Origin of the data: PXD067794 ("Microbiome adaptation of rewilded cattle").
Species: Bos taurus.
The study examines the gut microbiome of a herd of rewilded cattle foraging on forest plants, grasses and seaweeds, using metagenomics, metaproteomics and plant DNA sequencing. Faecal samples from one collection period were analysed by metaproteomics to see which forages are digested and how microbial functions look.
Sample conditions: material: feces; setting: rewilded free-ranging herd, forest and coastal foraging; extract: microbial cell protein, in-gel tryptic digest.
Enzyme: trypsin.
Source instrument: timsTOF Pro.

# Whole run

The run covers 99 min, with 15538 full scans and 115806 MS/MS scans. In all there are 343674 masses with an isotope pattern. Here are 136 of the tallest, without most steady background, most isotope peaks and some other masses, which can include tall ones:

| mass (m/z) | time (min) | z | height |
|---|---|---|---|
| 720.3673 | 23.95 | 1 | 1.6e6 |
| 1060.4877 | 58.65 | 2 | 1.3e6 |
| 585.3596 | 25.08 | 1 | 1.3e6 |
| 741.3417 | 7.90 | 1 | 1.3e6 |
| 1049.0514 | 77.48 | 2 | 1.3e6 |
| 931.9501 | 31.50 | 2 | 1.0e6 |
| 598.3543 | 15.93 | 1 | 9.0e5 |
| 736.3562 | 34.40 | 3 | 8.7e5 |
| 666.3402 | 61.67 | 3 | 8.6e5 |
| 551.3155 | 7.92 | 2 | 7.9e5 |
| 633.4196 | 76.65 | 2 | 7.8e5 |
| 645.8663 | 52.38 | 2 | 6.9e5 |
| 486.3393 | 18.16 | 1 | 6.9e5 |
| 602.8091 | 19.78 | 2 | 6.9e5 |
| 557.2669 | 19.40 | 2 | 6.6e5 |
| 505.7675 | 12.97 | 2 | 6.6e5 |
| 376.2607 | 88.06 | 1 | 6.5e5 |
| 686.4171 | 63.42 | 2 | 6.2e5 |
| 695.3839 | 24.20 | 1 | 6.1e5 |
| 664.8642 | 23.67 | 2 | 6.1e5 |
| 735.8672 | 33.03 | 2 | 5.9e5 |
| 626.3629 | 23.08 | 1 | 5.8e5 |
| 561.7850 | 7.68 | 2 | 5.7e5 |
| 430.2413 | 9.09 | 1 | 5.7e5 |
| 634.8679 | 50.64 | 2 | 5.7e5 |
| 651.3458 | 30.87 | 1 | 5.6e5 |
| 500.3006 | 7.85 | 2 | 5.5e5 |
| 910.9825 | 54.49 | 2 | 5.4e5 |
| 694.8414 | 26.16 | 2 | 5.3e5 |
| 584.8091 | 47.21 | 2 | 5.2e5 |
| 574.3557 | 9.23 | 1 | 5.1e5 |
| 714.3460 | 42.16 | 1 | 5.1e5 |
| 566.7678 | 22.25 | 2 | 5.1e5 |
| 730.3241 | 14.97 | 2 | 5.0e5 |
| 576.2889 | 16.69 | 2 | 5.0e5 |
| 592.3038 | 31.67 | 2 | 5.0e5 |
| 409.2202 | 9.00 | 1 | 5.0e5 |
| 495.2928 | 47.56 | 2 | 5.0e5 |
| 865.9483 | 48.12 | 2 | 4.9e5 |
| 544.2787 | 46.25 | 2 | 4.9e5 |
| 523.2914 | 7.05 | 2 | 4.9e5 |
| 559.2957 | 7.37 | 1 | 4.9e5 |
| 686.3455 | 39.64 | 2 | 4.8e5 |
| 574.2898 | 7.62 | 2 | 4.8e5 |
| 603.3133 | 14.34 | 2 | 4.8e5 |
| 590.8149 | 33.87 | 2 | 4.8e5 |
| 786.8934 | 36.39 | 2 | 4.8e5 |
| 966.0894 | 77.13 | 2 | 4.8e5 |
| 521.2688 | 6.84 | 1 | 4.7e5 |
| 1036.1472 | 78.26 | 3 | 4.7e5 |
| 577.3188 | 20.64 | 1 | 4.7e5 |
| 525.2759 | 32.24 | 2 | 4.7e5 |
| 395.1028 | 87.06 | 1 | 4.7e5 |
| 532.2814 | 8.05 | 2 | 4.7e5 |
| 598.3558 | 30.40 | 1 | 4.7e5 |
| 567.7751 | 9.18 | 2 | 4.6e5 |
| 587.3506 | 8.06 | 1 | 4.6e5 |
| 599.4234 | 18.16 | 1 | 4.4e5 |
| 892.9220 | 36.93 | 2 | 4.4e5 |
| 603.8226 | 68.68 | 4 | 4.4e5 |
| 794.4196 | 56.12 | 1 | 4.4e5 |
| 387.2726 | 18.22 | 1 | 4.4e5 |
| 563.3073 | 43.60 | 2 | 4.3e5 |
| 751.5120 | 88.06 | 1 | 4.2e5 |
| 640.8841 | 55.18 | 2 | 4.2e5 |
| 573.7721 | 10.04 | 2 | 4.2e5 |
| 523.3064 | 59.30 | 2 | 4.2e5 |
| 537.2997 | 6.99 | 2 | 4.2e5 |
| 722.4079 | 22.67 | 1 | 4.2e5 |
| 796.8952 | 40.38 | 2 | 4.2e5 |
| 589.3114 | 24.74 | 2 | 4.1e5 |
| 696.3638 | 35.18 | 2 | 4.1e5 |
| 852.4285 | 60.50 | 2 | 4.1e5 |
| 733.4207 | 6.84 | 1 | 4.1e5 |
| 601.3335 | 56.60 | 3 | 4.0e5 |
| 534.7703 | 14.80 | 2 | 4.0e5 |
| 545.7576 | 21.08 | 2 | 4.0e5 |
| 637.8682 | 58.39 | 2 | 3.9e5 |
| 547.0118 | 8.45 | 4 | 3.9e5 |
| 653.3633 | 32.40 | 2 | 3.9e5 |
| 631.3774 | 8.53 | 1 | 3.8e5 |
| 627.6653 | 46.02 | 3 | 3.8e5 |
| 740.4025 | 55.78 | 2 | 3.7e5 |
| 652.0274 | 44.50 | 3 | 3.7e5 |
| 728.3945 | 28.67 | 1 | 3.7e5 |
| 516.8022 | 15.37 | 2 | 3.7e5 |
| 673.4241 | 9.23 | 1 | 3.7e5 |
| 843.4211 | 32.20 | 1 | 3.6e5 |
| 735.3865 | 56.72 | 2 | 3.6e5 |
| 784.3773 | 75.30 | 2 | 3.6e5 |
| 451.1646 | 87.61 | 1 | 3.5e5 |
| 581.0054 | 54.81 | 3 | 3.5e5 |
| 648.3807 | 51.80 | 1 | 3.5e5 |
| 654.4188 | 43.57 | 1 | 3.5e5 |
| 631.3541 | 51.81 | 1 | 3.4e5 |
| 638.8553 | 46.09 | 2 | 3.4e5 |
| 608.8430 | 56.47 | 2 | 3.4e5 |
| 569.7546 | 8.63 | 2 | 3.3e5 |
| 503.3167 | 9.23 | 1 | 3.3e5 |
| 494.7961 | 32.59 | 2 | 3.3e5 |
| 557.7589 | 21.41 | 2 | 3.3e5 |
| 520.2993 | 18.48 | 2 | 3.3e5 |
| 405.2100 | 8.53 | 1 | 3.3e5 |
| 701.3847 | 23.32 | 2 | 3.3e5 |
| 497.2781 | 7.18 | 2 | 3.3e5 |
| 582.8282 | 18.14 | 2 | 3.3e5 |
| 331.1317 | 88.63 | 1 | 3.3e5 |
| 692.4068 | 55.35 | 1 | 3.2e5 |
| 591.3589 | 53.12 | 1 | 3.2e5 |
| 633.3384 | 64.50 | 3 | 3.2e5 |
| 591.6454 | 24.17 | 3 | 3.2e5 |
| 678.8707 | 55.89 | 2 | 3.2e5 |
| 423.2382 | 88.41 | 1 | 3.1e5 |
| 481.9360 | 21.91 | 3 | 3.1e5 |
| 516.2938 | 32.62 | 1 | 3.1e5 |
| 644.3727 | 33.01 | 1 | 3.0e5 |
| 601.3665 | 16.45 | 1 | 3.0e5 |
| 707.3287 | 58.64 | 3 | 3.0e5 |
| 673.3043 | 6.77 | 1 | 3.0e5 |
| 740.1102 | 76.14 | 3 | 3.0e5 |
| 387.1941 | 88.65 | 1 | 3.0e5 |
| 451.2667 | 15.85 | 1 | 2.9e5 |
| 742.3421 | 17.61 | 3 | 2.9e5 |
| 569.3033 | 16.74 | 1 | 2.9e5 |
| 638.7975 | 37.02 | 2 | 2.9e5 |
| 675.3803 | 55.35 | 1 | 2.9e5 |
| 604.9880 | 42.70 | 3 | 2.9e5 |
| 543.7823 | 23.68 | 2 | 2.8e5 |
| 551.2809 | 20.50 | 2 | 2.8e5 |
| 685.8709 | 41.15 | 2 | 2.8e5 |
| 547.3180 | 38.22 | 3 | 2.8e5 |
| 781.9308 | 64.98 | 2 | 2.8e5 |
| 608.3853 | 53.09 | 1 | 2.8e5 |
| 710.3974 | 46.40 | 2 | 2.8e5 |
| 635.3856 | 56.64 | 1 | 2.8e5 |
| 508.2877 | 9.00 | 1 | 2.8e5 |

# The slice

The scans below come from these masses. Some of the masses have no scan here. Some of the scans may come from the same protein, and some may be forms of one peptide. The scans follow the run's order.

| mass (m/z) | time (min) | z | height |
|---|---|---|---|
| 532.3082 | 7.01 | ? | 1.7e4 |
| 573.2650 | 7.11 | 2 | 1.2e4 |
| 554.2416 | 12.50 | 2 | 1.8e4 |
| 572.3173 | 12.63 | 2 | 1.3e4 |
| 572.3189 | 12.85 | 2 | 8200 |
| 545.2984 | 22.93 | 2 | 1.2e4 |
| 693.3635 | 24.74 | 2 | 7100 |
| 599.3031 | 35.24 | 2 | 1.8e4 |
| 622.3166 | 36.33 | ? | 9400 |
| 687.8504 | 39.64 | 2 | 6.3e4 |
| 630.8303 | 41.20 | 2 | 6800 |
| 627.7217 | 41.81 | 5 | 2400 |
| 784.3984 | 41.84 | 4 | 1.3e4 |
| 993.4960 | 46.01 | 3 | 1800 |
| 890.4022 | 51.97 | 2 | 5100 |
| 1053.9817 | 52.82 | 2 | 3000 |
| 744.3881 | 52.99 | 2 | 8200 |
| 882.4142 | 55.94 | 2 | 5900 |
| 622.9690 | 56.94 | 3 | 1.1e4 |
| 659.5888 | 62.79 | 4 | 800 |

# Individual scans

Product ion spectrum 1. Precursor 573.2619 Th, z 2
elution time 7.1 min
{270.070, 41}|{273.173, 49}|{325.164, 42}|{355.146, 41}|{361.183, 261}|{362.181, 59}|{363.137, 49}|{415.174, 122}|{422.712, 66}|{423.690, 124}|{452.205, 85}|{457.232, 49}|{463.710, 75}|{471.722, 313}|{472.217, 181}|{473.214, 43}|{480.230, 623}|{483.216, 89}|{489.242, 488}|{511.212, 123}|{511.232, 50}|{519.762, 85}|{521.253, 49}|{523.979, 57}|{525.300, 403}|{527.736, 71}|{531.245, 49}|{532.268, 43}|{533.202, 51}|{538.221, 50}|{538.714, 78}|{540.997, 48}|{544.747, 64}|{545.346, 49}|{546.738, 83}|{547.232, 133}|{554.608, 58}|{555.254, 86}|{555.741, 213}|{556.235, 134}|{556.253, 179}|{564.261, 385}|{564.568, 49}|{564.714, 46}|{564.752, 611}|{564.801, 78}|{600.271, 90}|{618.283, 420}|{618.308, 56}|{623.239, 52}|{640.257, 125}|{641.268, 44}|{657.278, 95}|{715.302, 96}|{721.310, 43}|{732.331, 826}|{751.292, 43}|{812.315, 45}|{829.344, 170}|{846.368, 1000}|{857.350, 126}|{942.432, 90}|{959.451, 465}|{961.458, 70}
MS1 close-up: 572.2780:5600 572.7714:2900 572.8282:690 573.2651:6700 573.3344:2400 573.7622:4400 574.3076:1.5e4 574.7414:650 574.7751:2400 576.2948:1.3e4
Fragment assignments:
* 361.18 = y3
* 489.24 = y4
* 618.28 = y5
* 732.33 = y6
* 846.37 = y7
* 423.69 = y7²⁺
* 959.45 = y8
* 480.23 = y8²⁺
* 544.75 = y9²⁺
* 657.28 = b6
* 472.22 = y4-NH3
* 600.27 = y5-H2O
* 715.30 = y6-NH3
* 829.34 = y7-NH3
* 415.17 = y7-NH3²⁺
* 942.43 = y8-NH3
* 471.72 = y8-NH3²⁺
* 511.21 = b5-NH3
* 640.26 = b6-NH3
* 564.26 = p-H2O²⁺
* 564.75 = p-NH3²⁺
Leading candidate: GELNNEQGER
Estimated confidence: 0.99
Source protein: Sodium/potassium-transporting ATPase subunit beta (ATP1B1, G3MWR4)

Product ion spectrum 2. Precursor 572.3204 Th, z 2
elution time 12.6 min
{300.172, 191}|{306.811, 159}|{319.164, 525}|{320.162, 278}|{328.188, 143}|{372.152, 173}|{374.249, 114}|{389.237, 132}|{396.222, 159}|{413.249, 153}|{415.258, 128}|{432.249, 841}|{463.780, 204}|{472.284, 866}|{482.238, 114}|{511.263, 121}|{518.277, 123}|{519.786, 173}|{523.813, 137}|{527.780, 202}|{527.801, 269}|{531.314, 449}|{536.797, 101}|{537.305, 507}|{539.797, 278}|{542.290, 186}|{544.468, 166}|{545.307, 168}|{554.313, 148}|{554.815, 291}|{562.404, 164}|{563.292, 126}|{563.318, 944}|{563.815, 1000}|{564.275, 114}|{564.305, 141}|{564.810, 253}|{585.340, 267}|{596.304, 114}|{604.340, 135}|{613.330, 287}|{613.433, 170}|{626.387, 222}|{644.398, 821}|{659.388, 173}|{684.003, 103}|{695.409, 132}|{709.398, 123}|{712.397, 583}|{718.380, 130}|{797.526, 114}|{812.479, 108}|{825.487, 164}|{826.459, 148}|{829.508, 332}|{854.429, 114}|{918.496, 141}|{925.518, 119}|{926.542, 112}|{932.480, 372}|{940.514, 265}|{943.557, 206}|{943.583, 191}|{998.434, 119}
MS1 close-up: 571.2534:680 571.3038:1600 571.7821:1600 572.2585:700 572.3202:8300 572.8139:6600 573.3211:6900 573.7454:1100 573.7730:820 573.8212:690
Fragment assignments:
* 319.16 = y3
* 432.25 = y4
* 531.31 = y5
* 644.40 = y6
* 829.51 = y8
* 415.26 = y8²⁺
* 943.56 = y9
* 472.28 = y9²⁺
* 536.80 = y10²⁺
* 372.15 = b4
* 613.33 = b6
* 712.40 = b7
* 825.49 = b8
* 413.25 = b8²⁺
* 940.51 = b9
* 812.48 = y8-NH3
* 926.54 = y9-NH3
* 527.80 = y10-H2O²⁺
* 482.24 = b5-H2O
* 596.30 = b6-NH3
* 585.34 = a6
* 563.32 = p-H2O²⁺
* 563.82 = p-NH3²⁺
* 328.19 = int(VIN[+0.9840])
Leading candidate: AENGKLVIN[+0.9840]GK
Estimated confidence: 0.95
Source protein: Glyceraldehyde-3-phosphate dehydrogenase (GAPDH, P10096)

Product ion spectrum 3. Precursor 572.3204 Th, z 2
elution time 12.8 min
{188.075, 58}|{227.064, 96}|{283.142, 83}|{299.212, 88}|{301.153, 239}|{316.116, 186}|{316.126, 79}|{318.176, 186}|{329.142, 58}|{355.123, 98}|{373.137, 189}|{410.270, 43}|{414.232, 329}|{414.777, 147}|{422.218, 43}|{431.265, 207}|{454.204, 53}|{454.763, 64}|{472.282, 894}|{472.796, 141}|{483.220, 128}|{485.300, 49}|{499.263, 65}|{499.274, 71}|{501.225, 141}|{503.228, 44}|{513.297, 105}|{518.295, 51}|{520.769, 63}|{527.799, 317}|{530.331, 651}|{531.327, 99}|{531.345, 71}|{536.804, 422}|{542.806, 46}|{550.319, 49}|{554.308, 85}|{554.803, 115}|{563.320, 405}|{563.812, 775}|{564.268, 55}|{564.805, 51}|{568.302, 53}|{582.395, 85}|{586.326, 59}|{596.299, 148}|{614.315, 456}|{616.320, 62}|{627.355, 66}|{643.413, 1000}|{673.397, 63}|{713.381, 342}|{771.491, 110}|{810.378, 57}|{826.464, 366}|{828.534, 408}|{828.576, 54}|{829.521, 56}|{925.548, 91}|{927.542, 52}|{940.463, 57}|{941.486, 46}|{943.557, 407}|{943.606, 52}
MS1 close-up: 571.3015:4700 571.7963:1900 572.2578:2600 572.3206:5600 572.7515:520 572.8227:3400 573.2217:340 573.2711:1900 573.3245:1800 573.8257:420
The same precursor as scan 2 and at about the same time. A modification may sit on another residue here, which would move the fragments between the two sites. The peaks in common include scan 2's y9, y9²⁺ and y10²⁺.
Fragment assignments:
* 318.18 = y3
* 431.27 = y4
* 530.33 = y5
* 643.41 = y6
* 828.53 = y8
* 414.78 = y8²⁺
* 943.56 = y9
* 472.28 = y9²⁺
* 536.80 = y10²⁺
* 316.12 = b3
* 373.14 = b4
* 501.23 = b5
* 614.32 = b6
* 713.38 = b7
* 826.46 = b8
* 499.27 = b10²⁺
* 301.15 = y3-NH3
* 414.23 = y4-NH3
* 513.30 = y5-NH3
* 527.80 = y10-H2O²⁺
* 355.12 = b4-H2O
* 483.22 = b5-H2O
* 596.30 = b6-H2O
* 563.32 = p-H2O²⁺
* 563.81 = p-NH3²⁺
Leading candidate: AEN[+0.9840]GKLVINGK
Estimated confidence: 0.99
Source protein: Glyceraldehyde-3-phosphate dehydrogenase (GAPDH, P10096)

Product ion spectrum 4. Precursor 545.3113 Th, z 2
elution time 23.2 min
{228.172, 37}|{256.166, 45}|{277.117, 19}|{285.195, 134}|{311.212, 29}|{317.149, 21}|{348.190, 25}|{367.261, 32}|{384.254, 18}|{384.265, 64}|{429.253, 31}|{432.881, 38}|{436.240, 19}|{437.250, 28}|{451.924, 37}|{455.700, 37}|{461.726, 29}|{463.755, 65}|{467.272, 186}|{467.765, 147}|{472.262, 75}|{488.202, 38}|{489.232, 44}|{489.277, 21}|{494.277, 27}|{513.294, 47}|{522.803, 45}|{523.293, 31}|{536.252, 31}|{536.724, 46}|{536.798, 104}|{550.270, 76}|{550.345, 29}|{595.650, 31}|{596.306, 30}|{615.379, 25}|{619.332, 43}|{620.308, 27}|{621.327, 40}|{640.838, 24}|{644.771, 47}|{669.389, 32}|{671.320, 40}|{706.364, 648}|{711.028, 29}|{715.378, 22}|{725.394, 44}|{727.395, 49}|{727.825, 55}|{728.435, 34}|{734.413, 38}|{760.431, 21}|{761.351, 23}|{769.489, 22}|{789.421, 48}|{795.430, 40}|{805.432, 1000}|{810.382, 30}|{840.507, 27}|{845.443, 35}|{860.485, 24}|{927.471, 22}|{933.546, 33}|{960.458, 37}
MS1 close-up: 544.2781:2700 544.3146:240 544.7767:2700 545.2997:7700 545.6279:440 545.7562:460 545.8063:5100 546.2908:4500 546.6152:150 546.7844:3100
Fragment assignments:
* 436.24 = y4
* 550.27 = y5
* 706.36 = y7
* 805.43 = y8
* 933.55 = y9
* 467.27 = y9²⁺
* 285.20 = b2
* 384.27 = b3
* 536.80 = p-NH3²⁺
* 228.17 = int(KV)
* 256.17 = int(VGV)
Leading candidate: [+57.0215]-VKVGVNGFGR
Estimated confidence: 0.35
Source protein: Glyceraldehyde-3-phosphate dehydrogenase (GAPDH, P10096), if the peptide is right

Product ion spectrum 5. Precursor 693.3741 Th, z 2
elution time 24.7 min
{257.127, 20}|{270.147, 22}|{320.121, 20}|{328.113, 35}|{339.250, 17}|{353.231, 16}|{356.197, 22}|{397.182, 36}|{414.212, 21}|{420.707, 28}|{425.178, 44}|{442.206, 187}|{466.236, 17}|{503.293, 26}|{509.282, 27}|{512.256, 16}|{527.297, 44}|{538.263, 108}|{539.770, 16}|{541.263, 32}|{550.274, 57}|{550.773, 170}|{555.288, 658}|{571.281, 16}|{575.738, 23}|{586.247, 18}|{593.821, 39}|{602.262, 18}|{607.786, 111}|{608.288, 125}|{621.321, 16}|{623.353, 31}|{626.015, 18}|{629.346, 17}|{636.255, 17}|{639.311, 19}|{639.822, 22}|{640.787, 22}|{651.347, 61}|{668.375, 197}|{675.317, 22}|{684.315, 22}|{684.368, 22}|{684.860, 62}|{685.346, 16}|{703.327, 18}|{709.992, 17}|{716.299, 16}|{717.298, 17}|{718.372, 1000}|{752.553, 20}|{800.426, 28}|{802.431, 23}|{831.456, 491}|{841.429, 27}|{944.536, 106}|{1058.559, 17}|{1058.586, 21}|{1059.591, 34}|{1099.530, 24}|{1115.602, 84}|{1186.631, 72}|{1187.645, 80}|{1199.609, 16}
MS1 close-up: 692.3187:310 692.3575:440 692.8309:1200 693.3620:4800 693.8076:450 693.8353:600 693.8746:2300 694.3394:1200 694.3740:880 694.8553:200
Fragment assignments: no ion series assigned
Leading candidate: none found

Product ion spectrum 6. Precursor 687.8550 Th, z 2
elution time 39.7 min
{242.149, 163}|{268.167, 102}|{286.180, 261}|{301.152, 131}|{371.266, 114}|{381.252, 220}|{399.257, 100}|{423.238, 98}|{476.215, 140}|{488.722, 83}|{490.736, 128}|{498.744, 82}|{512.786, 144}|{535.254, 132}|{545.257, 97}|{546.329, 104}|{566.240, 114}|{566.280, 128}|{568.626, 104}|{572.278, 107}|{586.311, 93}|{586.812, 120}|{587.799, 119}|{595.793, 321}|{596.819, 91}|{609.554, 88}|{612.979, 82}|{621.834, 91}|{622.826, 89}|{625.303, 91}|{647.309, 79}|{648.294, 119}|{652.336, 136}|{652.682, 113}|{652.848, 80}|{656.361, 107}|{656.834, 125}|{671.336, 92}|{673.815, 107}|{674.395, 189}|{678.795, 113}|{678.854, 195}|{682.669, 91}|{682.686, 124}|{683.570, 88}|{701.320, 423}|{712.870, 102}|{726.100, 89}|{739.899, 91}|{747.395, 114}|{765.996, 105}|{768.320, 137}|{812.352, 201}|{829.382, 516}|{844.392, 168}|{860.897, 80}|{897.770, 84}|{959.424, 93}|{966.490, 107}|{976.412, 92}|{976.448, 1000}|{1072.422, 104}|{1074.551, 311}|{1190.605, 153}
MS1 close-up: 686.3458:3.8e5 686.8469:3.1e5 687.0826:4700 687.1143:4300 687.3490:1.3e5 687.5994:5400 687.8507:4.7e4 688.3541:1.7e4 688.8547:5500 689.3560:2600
Fragment assignments:
* 301.15 = y3
* 572.28 = y5
* 701.32 = y6
* 829.38 = y7
* 976.45 = y8
* 488.72 = y8²⁺
* 595.79 = y10²⁺
* 652.34 = y11²⁺
* 286.18 = b3
* 399.26 = b4
* 546.33 = b5
* 674.40 = b6
* 1074.55 = b9
* 586.31 = b10²⁺
* 621.83 = b11²⁺
* 812.35 = y7-NH3
* 959.42 = y8-NH3
* 268.17 = b3-H2O
* 381.25 = b4-H2O
* 371.27 = a4
* 678.85 = p-H2O²⁺
* 586.81 = b10²⁺ 13C
Leading candidate: AITIFQERDPAN
Estimated confidence: 0.99
Source protein: Glyceraldehyde-3-phosphate dehydrogenase (GAPDH, P10096)

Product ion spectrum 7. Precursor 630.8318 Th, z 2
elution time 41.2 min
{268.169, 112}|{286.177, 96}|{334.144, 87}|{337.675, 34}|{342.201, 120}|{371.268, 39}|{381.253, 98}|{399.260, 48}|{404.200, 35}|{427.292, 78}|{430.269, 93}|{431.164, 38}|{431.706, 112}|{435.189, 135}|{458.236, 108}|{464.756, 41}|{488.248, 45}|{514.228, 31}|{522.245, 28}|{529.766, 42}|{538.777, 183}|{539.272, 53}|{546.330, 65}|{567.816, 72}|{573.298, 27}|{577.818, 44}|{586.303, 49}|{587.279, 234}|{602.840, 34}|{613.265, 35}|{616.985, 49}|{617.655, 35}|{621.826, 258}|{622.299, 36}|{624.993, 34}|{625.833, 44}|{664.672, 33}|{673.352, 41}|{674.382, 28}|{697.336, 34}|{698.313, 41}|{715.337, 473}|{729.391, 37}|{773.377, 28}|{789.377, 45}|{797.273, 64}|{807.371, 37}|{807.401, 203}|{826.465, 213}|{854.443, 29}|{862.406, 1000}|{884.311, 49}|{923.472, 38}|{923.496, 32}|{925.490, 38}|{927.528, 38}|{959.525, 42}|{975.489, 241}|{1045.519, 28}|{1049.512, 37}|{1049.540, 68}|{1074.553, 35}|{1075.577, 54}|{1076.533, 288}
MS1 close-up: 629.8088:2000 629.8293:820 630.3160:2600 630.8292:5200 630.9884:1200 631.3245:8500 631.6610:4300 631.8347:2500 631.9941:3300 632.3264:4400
Against scan 6, the neutral mass is about 114.05 Da lighter. Shared peaks include scan 6's b3, b4, b5, b6, b9 and b10²⁺. Moved by the same mass, divided by the ion's charge: that scan's y5 to 458.24 (y4 here), y6 to 587.28 (y5 here), y7 to 715.34 (y6 here), y8 to 862.41 (y7 here), y8²⁺ to 431.71 (y7²⁺ here).
Fragment assignments:
* 458.24 = y4
* 587.28 = y5
* 715.34 = y6
* 862.41 = y7
* 431.71 = y7²⁺
* 975.49 = y8
* 488.25 = y8²⁺
* 1076.53 = y9
* 538.78 = y9²⁺
* 286.18 = b3
* 399.26 = b4
* 546.33 = b5
* 674.38 = b6
* 959.53 = b8
* 1074.55 = b9
* 586.30 = b10²⁺
* 697.34 = y6-H2O
* 698.31 = y6-NH3
* 529.77 = y9-H2O²⁺
* 268.17 = b3-H2O
* 381.25 = b4-H2O
* 371.27 = a4
* 621.83 = p-H2O²⁺
Leading candidate: AITIFQERDPA
Estimated confidence: 0.99
Source protein: Glyceraldehyde-3-phosphate dehydrogenase (GAPDH, P10096)

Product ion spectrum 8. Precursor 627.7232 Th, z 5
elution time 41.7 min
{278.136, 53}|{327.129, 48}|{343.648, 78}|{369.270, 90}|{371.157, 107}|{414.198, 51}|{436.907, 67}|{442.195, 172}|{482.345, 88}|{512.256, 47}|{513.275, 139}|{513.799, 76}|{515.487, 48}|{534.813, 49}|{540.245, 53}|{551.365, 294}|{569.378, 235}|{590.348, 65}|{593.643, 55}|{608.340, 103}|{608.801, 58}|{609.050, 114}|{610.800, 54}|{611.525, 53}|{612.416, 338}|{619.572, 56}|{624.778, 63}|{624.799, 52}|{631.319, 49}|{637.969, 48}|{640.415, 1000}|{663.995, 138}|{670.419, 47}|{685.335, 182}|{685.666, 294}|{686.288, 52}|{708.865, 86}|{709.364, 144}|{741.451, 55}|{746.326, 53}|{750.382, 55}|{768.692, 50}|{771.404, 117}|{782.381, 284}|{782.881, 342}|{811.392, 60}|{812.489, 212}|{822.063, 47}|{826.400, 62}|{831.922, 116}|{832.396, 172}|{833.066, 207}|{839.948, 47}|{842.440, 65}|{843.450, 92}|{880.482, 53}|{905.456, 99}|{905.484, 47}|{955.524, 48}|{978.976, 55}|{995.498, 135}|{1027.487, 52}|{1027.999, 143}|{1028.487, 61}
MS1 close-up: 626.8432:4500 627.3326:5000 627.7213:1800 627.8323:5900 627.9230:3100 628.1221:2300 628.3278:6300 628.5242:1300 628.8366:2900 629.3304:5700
Fragment assignments:
* 880.48 = y7
* 708.87 = y12²⁺
* 782.38 = y13²⁺
* 831.92 = y14²⁺
* 905.46 = y15²⁺
* 978.98 = y16²⁺
* 1027.49 = y17²⁺
* 685.34 = y17³⁺
* 832.40 = y22³⁺
* 482.35 = b4
* 569.38 = b5
* 640.42 = b6
* 709.36 = b20³⁺
* 750.38 = y13-CH4SO²⁺
* 995.50 = y17-CH4SO²⁺
* 551.37 = b5-H2O
* 612.42 = a6
* 371.16 = int(PSAD)
* 442.20 = int(PSADA)
* 685.67 = y17³⁺ 13C
* 782.88 = y13²⁺ 13C
Leading candidate: RVIISAPSADAPM[+15.9949]FVM[+15.9949]GVNHEKYNNTLK
Estimated confidence: 0.90
Source protein: Glyceraldehyde-3-phosphate dehydrogenase (GAPDH, P10096)

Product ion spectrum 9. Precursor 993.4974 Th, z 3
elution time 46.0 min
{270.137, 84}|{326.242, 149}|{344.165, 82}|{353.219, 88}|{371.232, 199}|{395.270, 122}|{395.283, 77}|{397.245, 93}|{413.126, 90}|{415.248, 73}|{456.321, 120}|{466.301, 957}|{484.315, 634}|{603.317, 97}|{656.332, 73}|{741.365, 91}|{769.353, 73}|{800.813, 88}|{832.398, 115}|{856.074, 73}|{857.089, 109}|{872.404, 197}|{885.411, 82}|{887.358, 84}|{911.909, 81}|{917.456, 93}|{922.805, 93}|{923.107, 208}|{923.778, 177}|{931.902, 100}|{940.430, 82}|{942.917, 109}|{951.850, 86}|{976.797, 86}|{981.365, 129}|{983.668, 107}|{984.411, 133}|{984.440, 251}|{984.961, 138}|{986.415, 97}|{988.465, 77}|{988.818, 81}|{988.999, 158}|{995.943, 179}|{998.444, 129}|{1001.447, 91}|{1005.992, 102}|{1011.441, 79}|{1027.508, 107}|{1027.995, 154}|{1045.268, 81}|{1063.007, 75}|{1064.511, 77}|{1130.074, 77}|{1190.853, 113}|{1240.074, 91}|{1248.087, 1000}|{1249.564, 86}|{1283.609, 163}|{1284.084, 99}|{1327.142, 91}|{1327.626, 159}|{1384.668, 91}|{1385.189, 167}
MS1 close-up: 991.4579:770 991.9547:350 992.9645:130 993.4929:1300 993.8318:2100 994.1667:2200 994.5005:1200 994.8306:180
Relative to scan 8, the neutral mass is about 156.11 Da lighter. The peaks in common include scan 8's y17²⁺. Moved by the same mass: that scan's b4 to 326.24 (b3 here), b6 to 484.32 (b5 here).
Fragment assignments:
* 1027.51 = y17²⁺
* 1063.01 = y18²⁺
* 1248.09 = y22²⁺
* 1283.61 = y23²⁺
* 1327.14 = y24²⁺
* 326.24 = b3
* 484.32 = b5
* 395.27 = b4-H2O
* 466.30 = b5-H2O
* 456.32 = a5
Leading candidate: VIISAPSADAPM[+15.9949]FVM[+15.9949]GVNHEKYNNTLK
Estimated confidence: 0.60
Source protein: Glyceraldehyde-3-phosphate dehydrogenase (GAPDH, P10096), if the peptide is right

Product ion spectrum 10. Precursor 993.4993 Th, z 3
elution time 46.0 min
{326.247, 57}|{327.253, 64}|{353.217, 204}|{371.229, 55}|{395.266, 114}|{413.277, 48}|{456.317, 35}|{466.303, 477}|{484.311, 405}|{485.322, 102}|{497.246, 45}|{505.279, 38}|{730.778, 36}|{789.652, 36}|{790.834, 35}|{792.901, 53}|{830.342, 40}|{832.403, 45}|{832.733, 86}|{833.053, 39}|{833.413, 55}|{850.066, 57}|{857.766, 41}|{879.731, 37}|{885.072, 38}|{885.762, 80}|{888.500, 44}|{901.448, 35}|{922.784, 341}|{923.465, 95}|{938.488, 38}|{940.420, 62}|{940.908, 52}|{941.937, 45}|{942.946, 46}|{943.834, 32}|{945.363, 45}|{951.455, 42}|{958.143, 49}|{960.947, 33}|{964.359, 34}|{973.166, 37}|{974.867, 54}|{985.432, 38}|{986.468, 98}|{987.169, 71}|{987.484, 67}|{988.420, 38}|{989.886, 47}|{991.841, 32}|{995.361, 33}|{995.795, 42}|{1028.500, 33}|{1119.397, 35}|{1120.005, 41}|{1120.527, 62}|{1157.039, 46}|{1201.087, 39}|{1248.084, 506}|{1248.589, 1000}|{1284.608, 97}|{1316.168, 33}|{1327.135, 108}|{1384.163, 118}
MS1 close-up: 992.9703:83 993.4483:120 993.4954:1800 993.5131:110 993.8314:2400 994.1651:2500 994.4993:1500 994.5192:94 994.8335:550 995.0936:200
Fragment assignments:
* 505.28 = y8²⁺
* 1120.53 = y19²⁺
* 1248.08 = y22²⁺
* 1327.14 = y24²⁺
* 922.78 = y25³⁺
* 326.25 = b3
* 413.28 = b4
* 484.31 = b5
* 395.27 = b4-H2O
* 466.30 = b5-H2O
* 456.32 = a5
* 987.48 = p-H2O³⁺
* 1248.59 = y22²⁺ 13C
Leading candidate: VIISAPSADAPM[+15.9949]FVM[+15.9949]GVNHEKYNNTLK
Estimated confidence: 0.30
Source protein: Glyceraldehyde-3-phosphate dehydrogenase (GAPDH, P10096), if the peptide is right

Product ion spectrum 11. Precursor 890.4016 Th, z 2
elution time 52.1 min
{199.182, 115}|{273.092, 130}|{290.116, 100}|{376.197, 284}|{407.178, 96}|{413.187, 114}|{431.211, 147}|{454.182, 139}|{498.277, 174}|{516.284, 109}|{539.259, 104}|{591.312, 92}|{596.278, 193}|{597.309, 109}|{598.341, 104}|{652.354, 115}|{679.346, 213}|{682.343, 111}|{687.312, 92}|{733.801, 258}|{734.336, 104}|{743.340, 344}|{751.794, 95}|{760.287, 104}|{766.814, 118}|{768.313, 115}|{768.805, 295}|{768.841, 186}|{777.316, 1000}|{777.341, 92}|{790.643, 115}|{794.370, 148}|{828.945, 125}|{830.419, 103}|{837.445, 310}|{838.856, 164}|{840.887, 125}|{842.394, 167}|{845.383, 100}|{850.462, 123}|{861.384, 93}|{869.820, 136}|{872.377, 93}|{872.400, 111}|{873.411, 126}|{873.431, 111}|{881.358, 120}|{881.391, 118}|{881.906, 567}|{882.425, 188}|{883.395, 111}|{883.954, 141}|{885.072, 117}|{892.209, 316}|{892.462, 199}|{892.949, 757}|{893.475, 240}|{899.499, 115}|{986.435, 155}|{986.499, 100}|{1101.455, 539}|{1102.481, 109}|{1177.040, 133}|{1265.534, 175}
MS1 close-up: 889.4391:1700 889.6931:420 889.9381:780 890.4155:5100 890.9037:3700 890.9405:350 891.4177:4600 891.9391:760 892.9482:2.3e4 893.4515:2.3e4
Fragment assignments:
* 376.20 = y3
* 539.26 = y4
* 596.28 = y5
* 743.34 = y6
* 872.40 = y7
* 986.44 = y8
* 1101.46 = y9
* 733.80 = y11²⁺
* 777.32 = y12²⁺
* 516.28 = b4
* 679.35 = b5
* 794.37 = b6
* 768.31 = y12-H2O²⁺
* 768.81 = y12-NH3²⁺
* 498.28 = b4-H2O
* 199.18 = a2
* 881.39 = p-H2O²⁺
* 881.91 = p-NH3²⁺
* 290.12 = int(SW[+15.9949])
Leading candidate: LISW[+15.9949]YDNEFGYSNR
Estimated confidence: 0.90
Source protein: Glyceraldehyde-3-phosphate dehydrogenase (GAPDH, P10096)

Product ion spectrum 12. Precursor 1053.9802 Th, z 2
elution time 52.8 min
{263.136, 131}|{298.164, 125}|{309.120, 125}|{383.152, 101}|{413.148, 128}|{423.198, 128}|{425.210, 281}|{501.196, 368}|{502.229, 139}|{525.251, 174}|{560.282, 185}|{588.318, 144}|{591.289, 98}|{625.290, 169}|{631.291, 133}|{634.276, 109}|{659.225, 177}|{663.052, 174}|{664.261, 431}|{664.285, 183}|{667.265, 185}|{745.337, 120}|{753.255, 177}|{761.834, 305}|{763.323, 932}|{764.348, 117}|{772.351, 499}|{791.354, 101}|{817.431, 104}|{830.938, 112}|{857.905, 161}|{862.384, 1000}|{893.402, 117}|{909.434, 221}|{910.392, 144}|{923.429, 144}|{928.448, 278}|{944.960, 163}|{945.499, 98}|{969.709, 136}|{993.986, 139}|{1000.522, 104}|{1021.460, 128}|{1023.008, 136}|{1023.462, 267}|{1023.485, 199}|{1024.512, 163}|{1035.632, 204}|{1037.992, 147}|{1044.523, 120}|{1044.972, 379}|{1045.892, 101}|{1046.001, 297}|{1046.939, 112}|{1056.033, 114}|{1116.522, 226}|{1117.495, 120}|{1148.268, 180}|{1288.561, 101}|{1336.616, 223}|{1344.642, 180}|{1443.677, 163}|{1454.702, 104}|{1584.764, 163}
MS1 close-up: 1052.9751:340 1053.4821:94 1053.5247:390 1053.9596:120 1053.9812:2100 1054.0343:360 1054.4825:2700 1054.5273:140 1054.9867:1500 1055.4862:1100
Fragment assignments:
* 423.20 = y3
* 625.29 = y5
* 772.35 = y6
* 928.45 = y8
* 1116.52 = y10
* 1344.64 = y12
* 1443.68 = y13
* 501.20 = b6
* 664.26 = b7
* 763.32 = b8
* 862.38 = b9
* 923.43 = y17-H2O²⁺
* 1044.97 = p-H2O²⁺
Leading candidate: GDAGAEYVVESTGVFTTM[+15.9949]EK
Estimated confidence: 0.90
Source protein: Glyceraldehyde-3-phosphate dehydrogenase (GAPDH, P10096)

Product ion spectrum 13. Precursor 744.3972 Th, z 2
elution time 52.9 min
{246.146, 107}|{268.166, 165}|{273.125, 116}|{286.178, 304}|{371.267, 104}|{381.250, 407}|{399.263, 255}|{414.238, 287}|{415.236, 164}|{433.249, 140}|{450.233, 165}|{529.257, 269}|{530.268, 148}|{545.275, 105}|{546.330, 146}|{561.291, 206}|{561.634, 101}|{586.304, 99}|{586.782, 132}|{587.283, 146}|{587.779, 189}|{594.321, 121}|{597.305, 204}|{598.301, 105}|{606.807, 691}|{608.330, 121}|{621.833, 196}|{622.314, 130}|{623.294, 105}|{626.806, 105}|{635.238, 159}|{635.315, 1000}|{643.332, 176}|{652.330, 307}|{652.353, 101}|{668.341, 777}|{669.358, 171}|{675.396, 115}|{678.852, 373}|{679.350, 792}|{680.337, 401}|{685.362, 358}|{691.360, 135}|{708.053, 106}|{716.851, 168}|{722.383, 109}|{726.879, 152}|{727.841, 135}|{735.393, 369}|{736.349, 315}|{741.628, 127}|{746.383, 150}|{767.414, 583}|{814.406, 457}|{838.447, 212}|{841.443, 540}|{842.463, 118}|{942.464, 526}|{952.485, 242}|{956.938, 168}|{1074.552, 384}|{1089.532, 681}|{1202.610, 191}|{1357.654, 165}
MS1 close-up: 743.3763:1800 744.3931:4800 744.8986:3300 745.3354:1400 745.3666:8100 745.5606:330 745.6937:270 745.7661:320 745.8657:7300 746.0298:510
Against scan 6, this peptide measures about 113.08 Da heavier. Shared peaks include scan 6's b3, b4, b5, b9, b10²⁺ and b11²⁺. Shifted by that mass: scan 6's y3 to 414.24 (y4 here), y5 to 685.36 (y6 here), y6 to 814.41 (y7 here), y7 to 942.46 (y8 here), y8 to 1089.53 (y9 here).
Fragment assignments:
* 246.15 = y2
* 414.24 = y4
* 529.26 = y5
* 685.36 = y6
* 814.41 = y7
* 942.46 = y8
* 1089.53 = y9
* 545.28 = y9²⁺
* 1202.61 = y10
* 652.33 = y11²⁺
* 286.18 = b3
* 399.26 = b4
* 546.33 = b5
* 1074.55 = b9
* 586.30 = b10²⁺
* 621.83 = b11²⁺
* 678.85 = b12²⁺
* 668.34 = y6-NH3
* 643.33 = y11-H2O²⁺
* 268.17 = b3-H2O
* 381.25 = b4-H2O
* 371.27 = a4
* 735.39 = p-H2O²⁺
Leading candidate: AITIFQERDPANI
Estimated confidence: 0.99
Source protein: Glyceraldehyde-3-phosphate dehydrogenase (GAPDH, P10096)

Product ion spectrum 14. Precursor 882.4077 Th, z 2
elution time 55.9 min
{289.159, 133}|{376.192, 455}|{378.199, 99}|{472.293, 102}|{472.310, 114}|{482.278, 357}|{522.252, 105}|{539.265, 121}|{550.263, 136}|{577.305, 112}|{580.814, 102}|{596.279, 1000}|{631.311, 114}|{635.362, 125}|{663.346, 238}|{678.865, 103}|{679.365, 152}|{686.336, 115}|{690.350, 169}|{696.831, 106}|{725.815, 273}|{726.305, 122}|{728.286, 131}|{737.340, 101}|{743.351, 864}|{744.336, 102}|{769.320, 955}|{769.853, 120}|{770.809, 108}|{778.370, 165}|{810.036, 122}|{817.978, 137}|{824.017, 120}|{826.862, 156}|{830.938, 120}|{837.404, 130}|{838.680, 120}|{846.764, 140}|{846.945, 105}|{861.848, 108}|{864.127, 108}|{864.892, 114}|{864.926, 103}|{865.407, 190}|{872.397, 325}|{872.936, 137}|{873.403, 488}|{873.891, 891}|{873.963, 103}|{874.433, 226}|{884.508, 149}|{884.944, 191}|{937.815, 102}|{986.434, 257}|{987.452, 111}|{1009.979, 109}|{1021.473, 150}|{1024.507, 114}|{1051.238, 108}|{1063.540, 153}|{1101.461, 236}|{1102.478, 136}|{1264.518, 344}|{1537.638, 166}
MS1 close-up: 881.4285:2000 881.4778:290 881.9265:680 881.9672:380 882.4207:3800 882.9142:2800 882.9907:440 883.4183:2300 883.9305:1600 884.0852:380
Against scan 11, the neutral mass is about 15.99 Da lighter. The peaks in common include scan 11's y3, y4, y5, y6, y7, y8 and y9. Shifted by that mass, divided by the ion's charge: scan 11's b5 to 663.35, b6 to 778.37, y11²⁺ to 725.82, y12²⁺ to 769.32.
Fragment assignments:
* 289.16 = y2
* 376.19 = y3
* 539.27 = y4
* 596.28 = y5
* 743.35 = y6
* 872.40 = y7
* 986.43 = y8
* 1101.46 = y9
* 1264.52 = y10
* 725.82 = y11²⁺
* 1537.64 = y12
* 769.32 = y12²⁺
* 663.35 = b5
* 778.37 = b6
* 1021.47 = b8
* 482.28 = b4-H2O
* 873.40 = p-H2O²⁺
* 873.89 = p-NH3²⁺
* 550.26 = int(ISWY)
Leading candidate: LISWYDNEFGYSNR
Estimated confidence: 0.99
Source protein: Glyceraldehyde-3-phosphate dehydrogenase (GAPDH, P10096)

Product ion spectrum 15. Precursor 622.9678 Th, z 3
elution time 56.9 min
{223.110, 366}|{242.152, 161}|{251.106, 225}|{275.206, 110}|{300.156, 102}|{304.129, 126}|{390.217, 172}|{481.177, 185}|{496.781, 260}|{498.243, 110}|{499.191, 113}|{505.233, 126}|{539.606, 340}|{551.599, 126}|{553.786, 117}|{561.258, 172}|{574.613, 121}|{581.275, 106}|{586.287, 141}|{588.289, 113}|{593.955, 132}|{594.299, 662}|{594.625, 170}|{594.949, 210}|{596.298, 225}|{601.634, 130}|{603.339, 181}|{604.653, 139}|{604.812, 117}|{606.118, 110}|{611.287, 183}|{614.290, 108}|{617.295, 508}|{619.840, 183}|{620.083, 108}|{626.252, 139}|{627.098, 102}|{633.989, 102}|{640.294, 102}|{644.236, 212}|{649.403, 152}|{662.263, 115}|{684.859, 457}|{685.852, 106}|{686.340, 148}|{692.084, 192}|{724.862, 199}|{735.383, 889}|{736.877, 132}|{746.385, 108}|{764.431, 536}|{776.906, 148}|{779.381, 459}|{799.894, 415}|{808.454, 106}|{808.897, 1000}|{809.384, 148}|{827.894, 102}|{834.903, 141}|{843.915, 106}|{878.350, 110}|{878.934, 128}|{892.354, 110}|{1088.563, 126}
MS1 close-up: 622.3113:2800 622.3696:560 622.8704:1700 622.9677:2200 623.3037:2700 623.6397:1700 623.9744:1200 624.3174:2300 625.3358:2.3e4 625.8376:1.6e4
Fragment assignments:
* 275.21 = y2
* 649.40 = y5
* 764.43 = y6
* 553.79 = y9²⁺
* 603.34 = y10²⁺
* 684.86 = y11²⁺
* 735.38 = y12²⁺
* 808.90 = y13²⁺
* 539.61 = y13³⁺
* 593.96 = y14³⁺
* 251.11 = b2
* 499.19 = b4
* 1088.56 = y9-H2O
* 776.91 = y13-CH4SO²⁺
* 799.89 = y13-H2O²⁺
* 481.18 = b4-H2O
* 644.24 = b5-H2O
* 223.11 = a2
* 601.63 = p-CH4SO³⁺
* 617.30 = p-NH3³⁺
Leading candidate: SYM[+15.9949]TYVDNIDNFLKK
Estimated confidence: 0.99
Source protein: Sodium/potassium-transporting ATPase subunit beta (ATP1B1, G3MWR4)

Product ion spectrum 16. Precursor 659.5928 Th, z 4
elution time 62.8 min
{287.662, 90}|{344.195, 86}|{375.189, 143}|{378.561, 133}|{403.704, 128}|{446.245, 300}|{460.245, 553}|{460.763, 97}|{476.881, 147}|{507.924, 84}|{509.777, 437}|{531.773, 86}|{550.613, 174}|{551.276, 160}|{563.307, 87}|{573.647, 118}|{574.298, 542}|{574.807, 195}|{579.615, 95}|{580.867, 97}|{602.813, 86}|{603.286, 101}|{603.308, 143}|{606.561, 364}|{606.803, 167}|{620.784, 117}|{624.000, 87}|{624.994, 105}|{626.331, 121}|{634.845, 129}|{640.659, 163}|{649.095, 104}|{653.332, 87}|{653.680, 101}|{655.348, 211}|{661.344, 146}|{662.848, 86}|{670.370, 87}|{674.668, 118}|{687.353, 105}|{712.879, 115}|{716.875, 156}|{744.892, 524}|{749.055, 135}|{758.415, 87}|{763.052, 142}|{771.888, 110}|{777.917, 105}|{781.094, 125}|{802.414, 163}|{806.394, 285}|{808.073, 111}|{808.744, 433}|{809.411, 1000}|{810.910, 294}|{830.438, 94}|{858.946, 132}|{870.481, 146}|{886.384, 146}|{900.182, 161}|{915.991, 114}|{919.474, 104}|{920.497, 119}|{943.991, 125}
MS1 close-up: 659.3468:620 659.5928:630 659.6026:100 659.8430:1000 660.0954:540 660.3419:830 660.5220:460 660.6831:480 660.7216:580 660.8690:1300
Fragment assignments:
* 870.48 = y8
* 744.89 = y14²⁺
* 809.41 = y15²⁺
* 858.95 = y16²⁺
* 943.99 = y18²⁺
* 375.19 = b6²⁺
* 806.39 = b7
* 403.70 = b7²⁺
* 919.47 = b8
* 460.25 = b8²⁺
* 509.78 = b9²⁺
* 574.30 = b10²⁺
* 602.81 = b11²⁺
* 830.44 = b23³⁺
* 655.35 = p-NH3⁴⁺
Leading candidate: VIHDHFGIVEGLM[+15.9949]TTVHAITATQ[+0.9840]K
Estimated confidence: 0.80
Source protein: Glyceraldehyde-3-phosphate dehydrogenase (GAPDH, P10096), if the peptide is right

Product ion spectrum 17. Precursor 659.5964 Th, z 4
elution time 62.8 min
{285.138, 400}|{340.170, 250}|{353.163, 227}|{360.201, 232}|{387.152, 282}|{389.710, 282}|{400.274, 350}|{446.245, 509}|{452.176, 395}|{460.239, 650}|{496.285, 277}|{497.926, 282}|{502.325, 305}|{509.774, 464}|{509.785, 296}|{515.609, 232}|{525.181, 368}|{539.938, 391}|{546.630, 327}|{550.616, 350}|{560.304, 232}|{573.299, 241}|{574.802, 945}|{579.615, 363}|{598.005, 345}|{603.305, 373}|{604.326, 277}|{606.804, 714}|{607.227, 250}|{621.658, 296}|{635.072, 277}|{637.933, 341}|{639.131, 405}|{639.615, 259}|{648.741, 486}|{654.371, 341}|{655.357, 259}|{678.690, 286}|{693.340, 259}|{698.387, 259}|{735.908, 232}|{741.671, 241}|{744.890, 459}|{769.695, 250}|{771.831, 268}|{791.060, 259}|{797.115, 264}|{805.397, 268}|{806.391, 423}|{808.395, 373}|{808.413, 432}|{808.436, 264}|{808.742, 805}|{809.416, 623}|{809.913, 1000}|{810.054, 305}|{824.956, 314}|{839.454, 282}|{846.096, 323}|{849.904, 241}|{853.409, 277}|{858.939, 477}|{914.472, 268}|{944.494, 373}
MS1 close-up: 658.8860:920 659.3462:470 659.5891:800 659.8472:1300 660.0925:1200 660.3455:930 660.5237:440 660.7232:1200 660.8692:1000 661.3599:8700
Fragment assignments: no ion series assigned
Leading candidate: unassigned

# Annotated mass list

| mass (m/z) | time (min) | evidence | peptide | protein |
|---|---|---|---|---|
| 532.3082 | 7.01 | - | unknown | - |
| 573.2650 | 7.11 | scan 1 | GELNNEQGER | ATP1B1 |
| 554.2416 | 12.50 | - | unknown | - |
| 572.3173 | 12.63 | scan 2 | AENGKLVIN[+0.9840]GK | GAPDH |
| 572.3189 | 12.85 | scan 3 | AEN[+0.9840]GKLVINGK | GAPDH |
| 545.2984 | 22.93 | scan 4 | [+57.0215]-VKVGVNGFGR (only a guess) | GAPDH, if the peptide is right |
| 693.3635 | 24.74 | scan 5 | unknown | - |
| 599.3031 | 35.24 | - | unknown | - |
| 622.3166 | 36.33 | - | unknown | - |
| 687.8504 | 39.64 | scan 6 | AITIFQERDPAN | GAPDH |
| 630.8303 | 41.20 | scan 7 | AITIFQERDPA | GAPDH |
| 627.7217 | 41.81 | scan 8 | RVIISAPSADAPM[+15.9949]FVM[+15.9949]GVNHEKYNNTLK | GAPDH |
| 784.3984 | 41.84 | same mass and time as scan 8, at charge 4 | RVIISAPSADAPM[+15.9949]FVM[+15.9949]GVNHEKYNNTLK | GAPDH |
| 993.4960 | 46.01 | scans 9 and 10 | VIISAPSADAPM[+15.9949]FVM[+15.9949]GVNHEKYNNTLK (uncertain) | GAPDH, if the peptide is right |
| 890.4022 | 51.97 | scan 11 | LISW[+15.9949]YDNEFGYSNR | GAPDH |
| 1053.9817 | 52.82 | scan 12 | GDAGAEYVVESTGVFTTM[+15.9949]EK | GAPDH |
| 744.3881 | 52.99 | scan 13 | AITIFQERDPANI | GAPDH |
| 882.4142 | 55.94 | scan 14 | LISWYDNEFGYSNR | GAPDH |
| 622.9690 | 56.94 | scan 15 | SYM[+15.9949]TYVDNIDNFLKK | ATP1B1 |
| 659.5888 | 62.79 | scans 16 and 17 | VIHDHFGIVEGLM[+15.9949]TTVHAITATQ[+0.9840]K (uncertain) | GAPDH, if the peptide is right |

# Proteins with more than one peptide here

- Scans 1 and 15: 2 peptides of Sodium/potassium-transporting ATPase subunit beta (ATP1B1, G3MWR4). These scans cover residues 97-111 and 137-146 of its 303 residues.
- Scans 2, 3, 6, 7, 8, 11, 12, 13 and 14: 7 peptides of Glyceraldehyde-3-phosphate dehydrogenase (GAPDH, P10096). These scans cover residues 60-83, 86-105, 116-143 and 308-321 of its 333 residues. Scans 4, 9, 10 and 16 may belong here too.